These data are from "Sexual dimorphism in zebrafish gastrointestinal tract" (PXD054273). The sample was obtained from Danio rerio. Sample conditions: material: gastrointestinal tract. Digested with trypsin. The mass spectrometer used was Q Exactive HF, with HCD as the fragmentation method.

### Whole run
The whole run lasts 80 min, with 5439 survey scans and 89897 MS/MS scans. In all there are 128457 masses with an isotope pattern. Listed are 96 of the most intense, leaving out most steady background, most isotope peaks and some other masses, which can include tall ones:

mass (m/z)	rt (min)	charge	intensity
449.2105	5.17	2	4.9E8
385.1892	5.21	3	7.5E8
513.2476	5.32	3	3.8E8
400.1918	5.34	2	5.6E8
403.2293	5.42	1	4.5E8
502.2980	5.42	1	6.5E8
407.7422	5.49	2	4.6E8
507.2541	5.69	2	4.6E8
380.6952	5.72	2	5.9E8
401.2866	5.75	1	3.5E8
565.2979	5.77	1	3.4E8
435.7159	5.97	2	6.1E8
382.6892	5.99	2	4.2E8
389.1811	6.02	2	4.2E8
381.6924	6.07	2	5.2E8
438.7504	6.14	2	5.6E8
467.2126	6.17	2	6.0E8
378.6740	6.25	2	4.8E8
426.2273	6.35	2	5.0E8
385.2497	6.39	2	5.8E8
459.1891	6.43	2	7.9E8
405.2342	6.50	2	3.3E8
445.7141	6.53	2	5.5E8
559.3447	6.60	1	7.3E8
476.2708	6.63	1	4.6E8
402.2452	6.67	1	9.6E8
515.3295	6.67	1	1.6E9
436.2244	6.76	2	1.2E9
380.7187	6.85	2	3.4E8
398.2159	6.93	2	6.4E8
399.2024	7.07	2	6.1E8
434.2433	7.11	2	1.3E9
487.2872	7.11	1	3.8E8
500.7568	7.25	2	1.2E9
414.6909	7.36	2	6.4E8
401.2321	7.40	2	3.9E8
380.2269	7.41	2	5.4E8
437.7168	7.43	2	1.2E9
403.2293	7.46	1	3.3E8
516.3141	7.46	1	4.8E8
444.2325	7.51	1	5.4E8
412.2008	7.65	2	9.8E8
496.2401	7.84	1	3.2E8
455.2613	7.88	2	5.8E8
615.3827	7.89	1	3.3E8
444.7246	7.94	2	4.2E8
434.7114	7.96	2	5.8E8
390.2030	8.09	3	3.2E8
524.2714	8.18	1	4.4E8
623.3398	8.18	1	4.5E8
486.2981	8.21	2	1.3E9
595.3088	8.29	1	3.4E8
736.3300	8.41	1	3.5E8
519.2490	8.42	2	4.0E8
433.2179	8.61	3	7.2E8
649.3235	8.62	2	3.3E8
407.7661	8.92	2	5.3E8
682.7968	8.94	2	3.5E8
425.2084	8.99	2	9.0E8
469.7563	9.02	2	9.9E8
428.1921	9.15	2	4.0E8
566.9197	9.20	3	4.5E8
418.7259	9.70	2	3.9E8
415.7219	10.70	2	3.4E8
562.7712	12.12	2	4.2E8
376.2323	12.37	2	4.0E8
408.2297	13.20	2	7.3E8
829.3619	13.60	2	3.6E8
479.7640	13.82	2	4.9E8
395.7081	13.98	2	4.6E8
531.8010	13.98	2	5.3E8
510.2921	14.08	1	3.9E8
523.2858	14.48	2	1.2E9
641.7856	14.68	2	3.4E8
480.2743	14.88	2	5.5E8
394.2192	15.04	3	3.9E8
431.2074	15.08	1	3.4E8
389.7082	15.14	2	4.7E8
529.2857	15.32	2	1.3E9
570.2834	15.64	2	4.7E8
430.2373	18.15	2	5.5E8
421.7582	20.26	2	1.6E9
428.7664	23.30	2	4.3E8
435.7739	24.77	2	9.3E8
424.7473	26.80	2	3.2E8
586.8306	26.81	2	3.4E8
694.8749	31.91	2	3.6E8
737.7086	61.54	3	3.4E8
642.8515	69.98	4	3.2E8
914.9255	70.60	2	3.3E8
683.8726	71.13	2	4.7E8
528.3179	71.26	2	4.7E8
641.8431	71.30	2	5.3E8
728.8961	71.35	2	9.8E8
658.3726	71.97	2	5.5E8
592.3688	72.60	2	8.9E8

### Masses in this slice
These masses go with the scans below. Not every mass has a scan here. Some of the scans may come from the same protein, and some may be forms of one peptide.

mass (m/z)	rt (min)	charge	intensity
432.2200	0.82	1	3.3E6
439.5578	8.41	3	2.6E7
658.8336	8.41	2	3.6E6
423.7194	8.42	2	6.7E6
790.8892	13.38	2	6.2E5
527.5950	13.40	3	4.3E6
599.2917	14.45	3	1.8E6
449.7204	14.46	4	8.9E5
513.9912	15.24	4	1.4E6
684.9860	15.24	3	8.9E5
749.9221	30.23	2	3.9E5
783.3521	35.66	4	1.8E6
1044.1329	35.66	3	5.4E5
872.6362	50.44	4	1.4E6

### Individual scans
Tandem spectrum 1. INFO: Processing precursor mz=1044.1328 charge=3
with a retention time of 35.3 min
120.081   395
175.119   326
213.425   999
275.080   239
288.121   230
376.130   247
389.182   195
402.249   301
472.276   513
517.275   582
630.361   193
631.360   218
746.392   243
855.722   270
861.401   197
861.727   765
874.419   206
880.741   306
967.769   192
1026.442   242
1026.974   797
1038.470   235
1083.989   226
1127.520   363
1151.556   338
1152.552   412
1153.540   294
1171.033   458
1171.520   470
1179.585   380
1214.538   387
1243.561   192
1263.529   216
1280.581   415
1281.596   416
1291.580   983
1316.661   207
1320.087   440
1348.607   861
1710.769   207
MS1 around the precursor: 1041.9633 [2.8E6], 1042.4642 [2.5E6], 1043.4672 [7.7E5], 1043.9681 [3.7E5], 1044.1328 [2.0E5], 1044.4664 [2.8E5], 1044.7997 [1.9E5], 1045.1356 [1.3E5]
Peak assignments: 472.276 [y4], 1179.585 [y11], 1316.661 [y12 +H], 1026.974 [y18++], 1083.989 [y19++ +N], 1127.520 [y20++ +S], 1171.033 [y21++ +S], 1214.538 [y22++ +S], 1291.580 [y24++ +PG], 1320.087 [y25++ +G], 1348.607 [y26++ +G], 288.121 [b3 +ETG], 1038.470 [prec-NH3+++], 376.130 [internal C[Carbamidomethyl]SQ], 120.081 [Imm-F]
Proposed sequence: ETGFGGPGSSSNPC[Carbamidomethyl]SQTYHGPSIHSEPEVK
Match confidence: 0.90
Other candidates: none
Source protein: Carboxypeptidase A1 (cpa1, Q4VBJ2)

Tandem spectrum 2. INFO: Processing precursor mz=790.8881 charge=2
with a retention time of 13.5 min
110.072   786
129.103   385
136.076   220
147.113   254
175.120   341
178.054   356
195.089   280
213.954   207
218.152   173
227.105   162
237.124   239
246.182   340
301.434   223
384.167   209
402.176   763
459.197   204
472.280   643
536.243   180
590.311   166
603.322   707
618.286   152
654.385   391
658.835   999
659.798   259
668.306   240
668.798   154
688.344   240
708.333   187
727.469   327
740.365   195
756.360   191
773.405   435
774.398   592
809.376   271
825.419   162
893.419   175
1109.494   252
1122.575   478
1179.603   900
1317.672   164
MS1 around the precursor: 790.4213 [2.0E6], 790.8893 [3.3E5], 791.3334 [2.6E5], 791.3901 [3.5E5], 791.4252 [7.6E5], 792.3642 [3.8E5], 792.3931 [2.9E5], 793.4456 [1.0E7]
Peak assignments: 147.113 [y1 +K], 246.182 [y2 +V], 472.280 [y4 +PE], 688.344 [y6 +SE], 825.419 [y7 +H], 1122.575 [y10 +PSI], 1179.603 [y11 +G], 590.311 [y11++], 658.835 [y12++ +H], 740.365 [y13++ +Y], 402.176 [b3 +TYH], 459.197 [b4 +G], 756.360 [b7 +PSI], 893.419 [b8 +H], 1109.494 [b10 +SE], 668.306 [b12++ +PE], 129.103 [y1-H2O], 384.167 [b3-H2O], 237.124 [a2], 195.089 [internal HG], 227.105 [internal EP], 110.072 [Imm-H], 136.076 [Imm-Y]
Proposed sequence: TYHGPSIHSEPEVK
Match confidence: 0.99
Other candidates: none
Source protein: Carboxypeptidase A1 (cpa1, Q4VBJ2)

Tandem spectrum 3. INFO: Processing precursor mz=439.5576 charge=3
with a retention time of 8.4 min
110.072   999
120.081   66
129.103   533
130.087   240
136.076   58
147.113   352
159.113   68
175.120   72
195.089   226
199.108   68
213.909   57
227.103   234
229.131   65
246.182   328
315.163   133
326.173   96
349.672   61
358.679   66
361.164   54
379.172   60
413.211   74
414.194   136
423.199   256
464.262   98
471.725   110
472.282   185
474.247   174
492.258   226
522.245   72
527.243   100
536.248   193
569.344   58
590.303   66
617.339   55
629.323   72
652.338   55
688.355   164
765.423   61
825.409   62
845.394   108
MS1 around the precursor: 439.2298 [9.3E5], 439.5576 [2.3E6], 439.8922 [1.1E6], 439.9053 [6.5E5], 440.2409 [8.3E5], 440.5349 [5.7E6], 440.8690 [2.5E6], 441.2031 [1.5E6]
Relative to scan 2, the neutral mass is about 264.11 Da lighter. Recurring here: scan 2's y1, y2, y4, y6, y7 and y11++. Shifted by that mass, divided by the ion's charge: scan 2's b4 to 195.089 (b2 here), b7 to 492.258 (b5 here), b8 to 629.323 (b6 here), b10 to 845.394 (b8 here), b12++ to 536.248 (b10++ here).
Peak assignments: 147.113 [y1 +K], 246.182 [y2 +V], 472.282 [y4 +PE], 688.355 [y6 +SE], 825.409 [y7 +H], 413.211 [y7++], 590.303 [y11++], 195.089 [b2 +HG], 379.172 [b4 +PS], 492.258 [b5 +I], 629.323 [b6 +H], 315.163 [b6++], 358.679 [b7++ +S], 845.394 [b8 +E], 423.199 [b8++], 471.725 [b9++ +P], 536.248 [b10++ +E], 129.103 [y1-H2O], 130.087 [y1-NH3], 361.164 [b4-H2O], 474.247 [b5-H2O], 349.672 [b7-H2O++], 414.194 [b8-H2O++], 527.243 [b10-H2O++], 464.262 [a5], 199.108 [internal EP-CO], 227.103 [internal EP], 326.173 [internal PEV], 110.072 [Imm-H]
Proposed sequence: HGPSIHSEPEVK
Match confidence: 0.99
Other candidates: none
Source protein: Carboxypeptidase A1 (cpa1, Q4VBJ2)

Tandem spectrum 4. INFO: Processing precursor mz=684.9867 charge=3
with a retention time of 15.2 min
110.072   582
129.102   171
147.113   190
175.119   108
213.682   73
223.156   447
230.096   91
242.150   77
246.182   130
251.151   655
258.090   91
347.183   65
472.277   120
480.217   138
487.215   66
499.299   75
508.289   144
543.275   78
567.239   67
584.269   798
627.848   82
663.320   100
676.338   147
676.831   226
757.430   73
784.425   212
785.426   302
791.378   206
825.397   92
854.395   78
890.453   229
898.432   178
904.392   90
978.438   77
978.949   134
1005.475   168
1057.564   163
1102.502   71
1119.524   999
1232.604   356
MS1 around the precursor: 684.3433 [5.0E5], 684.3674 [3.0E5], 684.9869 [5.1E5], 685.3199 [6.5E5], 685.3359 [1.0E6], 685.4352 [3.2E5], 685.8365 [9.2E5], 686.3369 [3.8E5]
Relative to scan 2, the neutral mass is about 472.18 Da heavier. The peaks in common include that scan's y1, y2 and y4. Moved by the same mass, divided by the ion's charge: scan 2's b12++ to 904.392 (b16++ here).
Peak assignments: 147.113 [y1 +K], 246.182 [y2 +V], 472.277 [y4 +PE], 825.397 [y7 +HSE], 898.432 [y16++], 978.438 [y17++ +C[Carbamidomethyl]], 258.090 [b2 +PC[Carbamidomethyl]], 904.392 [b16++], 129.102 [y1-H2O], 230.096 [a2], 110.072 [Imm-H]
Proposed sequence: PC[Carbamidomethyl]SQTYHGPSIHSEPEVK
Match confidence: 0.90
Other candidates: none
Source protein: Carboxypeptidase A1 (cpa1, Q4VBJ2)

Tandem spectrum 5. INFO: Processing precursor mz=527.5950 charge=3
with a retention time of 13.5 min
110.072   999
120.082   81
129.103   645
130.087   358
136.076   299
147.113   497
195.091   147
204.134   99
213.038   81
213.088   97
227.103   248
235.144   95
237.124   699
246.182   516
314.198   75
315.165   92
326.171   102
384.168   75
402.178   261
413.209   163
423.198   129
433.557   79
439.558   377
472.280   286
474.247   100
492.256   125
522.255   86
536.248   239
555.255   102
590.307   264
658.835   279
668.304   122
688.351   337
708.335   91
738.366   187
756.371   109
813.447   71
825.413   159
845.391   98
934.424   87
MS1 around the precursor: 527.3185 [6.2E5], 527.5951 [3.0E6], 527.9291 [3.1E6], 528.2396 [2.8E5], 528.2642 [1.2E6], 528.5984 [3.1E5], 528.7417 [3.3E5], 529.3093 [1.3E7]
Same neutral mass as scan 2, in a different charge state and at about the same time. Recurring here: that scan's b12++, y1, y2, y4, y6, y7, y11++ and y12++.
Peak assignments: 147.113 [y1 +K], 246.182 [y2 +V], 472.280 [y4 +PE], 688.351 [y6 +SE], 825.413 [y7 +H], 413.209 [y7++], 590.307 [y11++], 658.835 [y12++ +H], 439.558 [y12+++], 402.178 [b3 +TYH], 756.371 [b7], 555.255 [b10++ +HSE], 668.304 [b12++ +PE], 129.103 [y1-H2O], 130.087 [y1-NH3], 384.168 [b3-H2O], 738.366 [b7-H2O], 237.124 [a2], 227.103 [internal EP], 326.171 [internal PEV], 110.072 [Imm-H], 136.076 [Imm-Y]
Proposed sequence: TYHGPSIHSEPEVK
Match confidence: 0.99
Other candidates: none
Source protein: Carboxypeptidase A1 (cpa1, Q4VBJ2)

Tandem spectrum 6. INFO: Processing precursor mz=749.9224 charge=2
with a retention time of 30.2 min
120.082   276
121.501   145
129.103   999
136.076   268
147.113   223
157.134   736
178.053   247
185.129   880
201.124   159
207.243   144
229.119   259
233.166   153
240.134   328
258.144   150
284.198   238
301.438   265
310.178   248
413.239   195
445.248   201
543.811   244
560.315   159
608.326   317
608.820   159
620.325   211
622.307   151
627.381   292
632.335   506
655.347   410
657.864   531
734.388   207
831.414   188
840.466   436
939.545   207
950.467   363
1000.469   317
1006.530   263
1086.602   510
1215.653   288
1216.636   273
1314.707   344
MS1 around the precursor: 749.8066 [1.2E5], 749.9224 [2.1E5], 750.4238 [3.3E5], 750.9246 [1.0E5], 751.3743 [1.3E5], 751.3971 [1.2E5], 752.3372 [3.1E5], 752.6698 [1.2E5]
Peak assignments: 147.113 [y1 +K], 655.347 [y6], 840.466 [y7 +K[Carbamidomethyl]], 939.545 [y8 +V], 1086.602 [y9 +F], 543.811 [y9++], 1215.653 [y10 +E], 608.326 [y10++], 1314.707 [y11 +V], 657.864 [y11++], 185.129 [b2 +AI], 284.198 [b3 +V], 413.239 [b4 +E], 560.315 [b5 +F], 620.325 [b11++], 129.103 [y1-H2O], 157.134 [a2], 201.124 [internal VE-CO], 229.119 [internal VE], 120.082 [Imm-F]
Proposed sequence: AIVEFVK[Carbamidomethyl]SHGNLK
Match confidence: 0.70
Other candidates: none
Source protein: Carboxypeptidase A1 (cpa1, Q4VBJ2), if the peptide is right

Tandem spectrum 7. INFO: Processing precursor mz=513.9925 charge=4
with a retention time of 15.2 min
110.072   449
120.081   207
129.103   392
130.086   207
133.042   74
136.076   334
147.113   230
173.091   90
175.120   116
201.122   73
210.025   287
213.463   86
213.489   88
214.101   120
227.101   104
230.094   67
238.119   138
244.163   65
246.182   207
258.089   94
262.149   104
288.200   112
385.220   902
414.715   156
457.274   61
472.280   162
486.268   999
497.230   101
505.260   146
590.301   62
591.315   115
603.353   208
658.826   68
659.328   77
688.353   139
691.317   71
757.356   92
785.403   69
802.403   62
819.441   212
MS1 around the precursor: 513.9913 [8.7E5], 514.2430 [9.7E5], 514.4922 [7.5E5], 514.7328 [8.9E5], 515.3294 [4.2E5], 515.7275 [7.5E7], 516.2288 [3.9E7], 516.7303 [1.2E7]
The same neutral mass as scan 4, at another charge and at about the same time. Shared peaks include scan 4's b2, y1, y2 and y4.
Peak assignments: 147.113 [y1 +K], 246.182 [y2 +V], 472.280 [y4 +PE], 688.353 [y6 +SE], 590.301 [y11++], 658.826 [y12++ +H], 258.089 [b2 +PC[Carbamidomethyl]], 129.103 [y1-H2O], 130.086 [y1-NH3], 230.094 [a2], 110.072 [Imm-H], 133.042 [Imm-C(cam)], 136.076 [Imm-Y], 659.328 [y12++ iso1]
Proposed sequence: PC[Carbamidomethyl]SQTYHGPSIHSEPEVK
Match confidence: 0.90
Other candidates: none
Source protein: Carboxypeptidase A1 (cpa1, Q4VBJ2)

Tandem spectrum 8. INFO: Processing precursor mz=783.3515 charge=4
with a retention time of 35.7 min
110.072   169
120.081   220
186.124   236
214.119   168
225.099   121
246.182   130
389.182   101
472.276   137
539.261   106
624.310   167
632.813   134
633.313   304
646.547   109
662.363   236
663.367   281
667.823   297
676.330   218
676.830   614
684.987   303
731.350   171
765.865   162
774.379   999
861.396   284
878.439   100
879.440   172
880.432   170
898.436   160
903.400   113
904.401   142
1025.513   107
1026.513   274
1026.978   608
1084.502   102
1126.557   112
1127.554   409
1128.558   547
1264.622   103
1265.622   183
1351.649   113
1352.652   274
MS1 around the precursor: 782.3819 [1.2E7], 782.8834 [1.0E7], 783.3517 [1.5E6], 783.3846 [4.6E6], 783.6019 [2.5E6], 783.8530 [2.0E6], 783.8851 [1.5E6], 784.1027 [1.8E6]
Against scan 4, the neutral mass is about 1077.44 Da heavier. Recurring here: scan 4's y2, y4 and y16++.
Peak assignments: 246.182 [y2 +VK], 472.276 [y4 +PE], 898.436 [y16++], 1026.978 [y18++ +PC[Carbamidomethyl]], 684.987 [y18+++], 861.396 [y24+++], 110.072 [Imm-H], 120.081 [Imm-F]
Proposed sequence: ETGFGGPGSSSNPC[Carbamidomethyl]SQTYHGPSIHSEPEVK
Match confidence: 0.60
Other candidates: none
Source protein: Carboxypeptidase A1 (cpa1, Q4VBJ2), if the peptide is right

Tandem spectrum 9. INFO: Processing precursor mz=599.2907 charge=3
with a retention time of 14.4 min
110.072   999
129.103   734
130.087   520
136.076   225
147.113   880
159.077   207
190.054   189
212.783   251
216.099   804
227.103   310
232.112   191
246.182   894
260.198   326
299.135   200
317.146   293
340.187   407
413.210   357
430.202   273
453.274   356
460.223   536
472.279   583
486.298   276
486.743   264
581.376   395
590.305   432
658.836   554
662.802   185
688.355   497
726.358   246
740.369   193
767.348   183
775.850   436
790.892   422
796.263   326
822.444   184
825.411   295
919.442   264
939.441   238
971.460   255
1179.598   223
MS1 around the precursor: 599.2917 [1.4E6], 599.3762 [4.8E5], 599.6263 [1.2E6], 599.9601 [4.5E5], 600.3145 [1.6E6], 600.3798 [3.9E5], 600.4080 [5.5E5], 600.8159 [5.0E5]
Compared with scan 5, this peptide measures about 215.09 Da heavier. The peaks in common include scan 5's y1, y2, y4, y6, y7, y7++, y11++ and y12++. Moved by the same mass, divided by the ion's charge: that scan's b7 to 971.460 (b9 here), b10++ to 662.802 (b12++ here), b12++ to 775.850 (b14++ here).
Peak assignments: 147.113 [y1 +K], 246.182 [y2 +V], 472.279 [y4 +PE], 688.355 [y6 +SE], 825.411 [y7 +H], 413.210 [y7++], 1179.598 [y11], 590.305 [y11++], 658.836 [y12++ +H], 740.369 [y13++ +Y], 790.892 [y14++ +T], 216.099 [b2 +SQ], 317.146 [b3 +T], 971.460 [b9], 662.802 [b12++ +HSE], 775.850 [b14++ +PE], 129.103 [y1-H2O], 130.087 [y1-NH3], 299.135 [b3-H2O], 227.103 [internal EP], 110.072 [Imm-H], 136.076 [Imm-Y]
Proposed sequence: SQTYHGPSIHSEPEVK
Match confidence: 0.99
Other candidates: none
Source protein: Carboxypeptidase A1 (cpa1, Q4VBJ2)

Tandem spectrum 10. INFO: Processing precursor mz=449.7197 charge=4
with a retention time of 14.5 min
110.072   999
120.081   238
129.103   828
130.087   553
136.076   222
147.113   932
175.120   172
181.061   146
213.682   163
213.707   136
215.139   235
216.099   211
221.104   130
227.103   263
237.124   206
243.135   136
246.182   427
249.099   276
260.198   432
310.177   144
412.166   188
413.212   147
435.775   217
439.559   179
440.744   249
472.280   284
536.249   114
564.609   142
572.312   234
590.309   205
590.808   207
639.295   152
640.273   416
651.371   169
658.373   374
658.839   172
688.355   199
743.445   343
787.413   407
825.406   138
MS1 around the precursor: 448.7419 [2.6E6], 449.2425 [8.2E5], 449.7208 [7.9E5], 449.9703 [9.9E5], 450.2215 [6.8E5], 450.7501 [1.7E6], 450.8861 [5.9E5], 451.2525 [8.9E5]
Same neutral mass as scan 9, at another charge and at about the same time. Shared peaks include scan 9's y1, y2, y4, y6, y7, y7++, y11++ and y12++.
Peak assignments: 147.113 [y1 +K], 246.182 [y2 +V], 472.280 [y4 +PE], 688.355 [y6 +SE], 825.406 [y7 +H], 413.212 [y7++], 590.309 [y11++], 658.839 [y12++ +H], 439.559 [y12+++], 216.099 [b2 +SQ], 129.103 [y1-H2O], 130.087 [y1-NH3], 227.103 [internal EP], 110.072 [Imm-H], 136.076 [Imm-Y], 590.808 [y11++ iso1]
Proposed sequence: SQTYHGPSIHSEPEVK
Match confidence: 0.99
Other candidates: none
Source protein: Carboxypeptidase A1 (cpa1, Q4VBJ2)

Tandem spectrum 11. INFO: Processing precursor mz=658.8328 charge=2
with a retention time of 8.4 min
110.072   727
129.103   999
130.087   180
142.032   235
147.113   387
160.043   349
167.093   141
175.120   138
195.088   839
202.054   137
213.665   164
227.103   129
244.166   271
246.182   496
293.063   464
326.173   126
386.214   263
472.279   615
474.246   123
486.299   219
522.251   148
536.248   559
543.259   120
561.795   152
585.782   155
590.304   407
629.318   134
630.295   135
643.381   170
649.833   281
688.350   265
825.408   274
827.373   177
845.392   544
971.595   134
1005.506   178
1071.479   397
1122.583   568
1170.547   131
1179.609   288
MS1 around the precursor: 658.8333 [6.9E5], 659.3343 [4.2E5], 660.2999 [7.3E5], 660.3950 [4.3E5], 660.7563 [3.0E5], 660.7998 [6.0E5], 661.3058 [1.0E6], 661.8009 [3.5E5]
The same neutral mass as scan 3, at another charge and at about the same time. Shared peaks include scan 3's b8, b10++, y1, y2, y4, y6, y7 and y11++.
Peak assignments: 147.113 [y1 +K], 246.182 [y2 +V], 472.279 [y4 +PE], 688.350 [y6 +SE], 825.408 [y7 +H], 1122.583 [y10 +PSI], 561.795 [y10++], 1179.609 [y11 +G], 590.304 [y11++], 195.088 [b2 +HG], 629.318 [b6], 845.392 [b8 +SE], 1071.479 [b10 +PE], 536.248 [b10++], 1170.547 [b11 +V], 585.782 [b11++], 129.103 [y1-H2O], 130.087 [y1-NH3], 474.246 [b5-H2O], 827.373 [b8-H2O], 167.093 [a2], 649.833 [prec-H2O++], 227.103 [internal EP], 326.173 [internal PEV], 110.072 [Imm-H]
Proposed sequence: HGPSIHSEPEVK
Match confidence: 0.99
Other candidates: none
Source protein: Carboxypeptidase A1 (cpa1, Q4VBJ2)

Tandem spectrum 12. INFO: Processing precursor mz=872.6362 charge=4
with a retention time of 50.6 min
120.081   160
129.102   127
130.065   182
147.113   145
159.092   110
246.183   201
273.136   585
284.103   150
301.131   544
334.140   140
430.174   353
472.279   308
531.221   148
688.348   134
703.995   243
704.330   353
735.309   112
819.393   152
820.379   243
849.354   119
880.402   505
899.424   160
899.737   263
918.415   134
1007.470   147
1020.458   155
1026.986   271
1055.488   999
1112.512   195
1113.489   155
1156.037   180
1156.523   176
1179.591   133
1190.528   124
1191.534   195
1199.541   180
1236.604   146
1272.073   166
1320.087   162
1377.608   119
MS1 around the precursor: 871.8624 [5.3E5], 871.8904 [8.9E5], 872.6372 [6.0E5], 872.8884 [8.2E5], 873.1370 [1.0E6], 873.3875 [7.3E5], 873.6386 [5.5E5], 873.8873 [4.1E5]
Peak assignments: 147.113 [y1 +K], 246.183 [y2 +V], 472.279 [y4 +PE], 688.348 [y6 +SE], 1179.591 [y11], 819.393 [y14++ +TYH[Carbamidomethyl]], 1055.488 [y18++], 703.995 [y18+++], 1112.512 [y19++ +N], 1156.037 [y20++ +S], 1199.541 [y21++ +S], 1320.087 [y24++ +PGS], 880.402 [y24+++], 918.415 [y26+++ +GG], 301.131 [b2 +NW], 430.174 [b3 +E], 531.221 [b4 +T], 735.309 [b6 +GF], 849.354 [b8 +GG], 129.102 [y1-H2O], 1190.528 [y21-H2O++], 284.103 [b2-NH3], 273.136 [a2], 120.081 [Imm-F], 159.092 [Imm-W], 704.330 [y18+++ iso1]
Proposed sequence: NWETGFGGPGSSSNPC[Carbamidomethyl]SQTYH[Carbamidomethyl]GPSIHSEPEVK
Match confidence: 0.45
Other candidates: NWETGFGGPGSSSNPC[Carbamidomethyl]SQTYHGPSIH[Carbamidomethyl]SEPEVK, 0.25
Source protein: Carboxypeptidase A1 (cpa1, Q4VBJ2), if the peptide is right

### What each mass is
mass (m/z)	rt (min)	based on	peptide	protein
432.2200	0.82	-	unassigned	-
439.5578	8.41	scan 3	HGPSIHSEPEVK	cpa1
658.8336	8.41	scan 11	HGPSIHSEPEVK	cpa1
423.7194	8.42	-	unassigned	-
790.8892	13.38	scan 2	TYHGPSIHSEPEVK	cpa1
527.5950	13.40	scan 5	TYHGPSIHSEPEVK	cpa1
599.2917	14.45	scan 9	SQTYHGPSIHSEPEVK	cpa1
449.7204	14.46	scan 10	SQTYHGPSIHSEPEVK	cpa1
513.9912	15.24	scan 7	PC[Carbamidomethyl]SQTYHGPSIHSEPEVK	cpa1
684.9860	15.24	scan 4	PC[Carbamidomethyl]SQTYHGPSIHSEPEVK	cpa1
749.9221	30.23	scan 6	AIVEFVK[Carbamidomethyl]SHGNLK (uncertain)	cpa1, if the peptide is right
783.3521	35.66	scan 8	ETGFGGPGSSSNPC[Carbamidomethyl]SQTYHGPSIHSEPEVK (uncertain)	cpa1, if the peptide is right
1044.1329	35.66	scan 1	ETGFGGPGSSSNPC[Carbamidomethyl]SQTYHGPSIHSEPEVK	cpa1
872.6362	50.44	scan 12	NWETGFGGPGSSSNPC[Carbamidomethyl]SQTYH[Carbamidomethyl]GPSIHSEPEVK (only a guess)	cpa1, if the peptide is right

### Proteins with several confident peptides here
- Scans 1, 2, 3, 4, 5, 7, 9, 10 and 11: 5 peptides of Carboxypeptidase A1 (cpa1, Q4VBJ2). These scans cover residues 257-286 of its 418 residues. Scans 6, 8 and 12 may belong here too.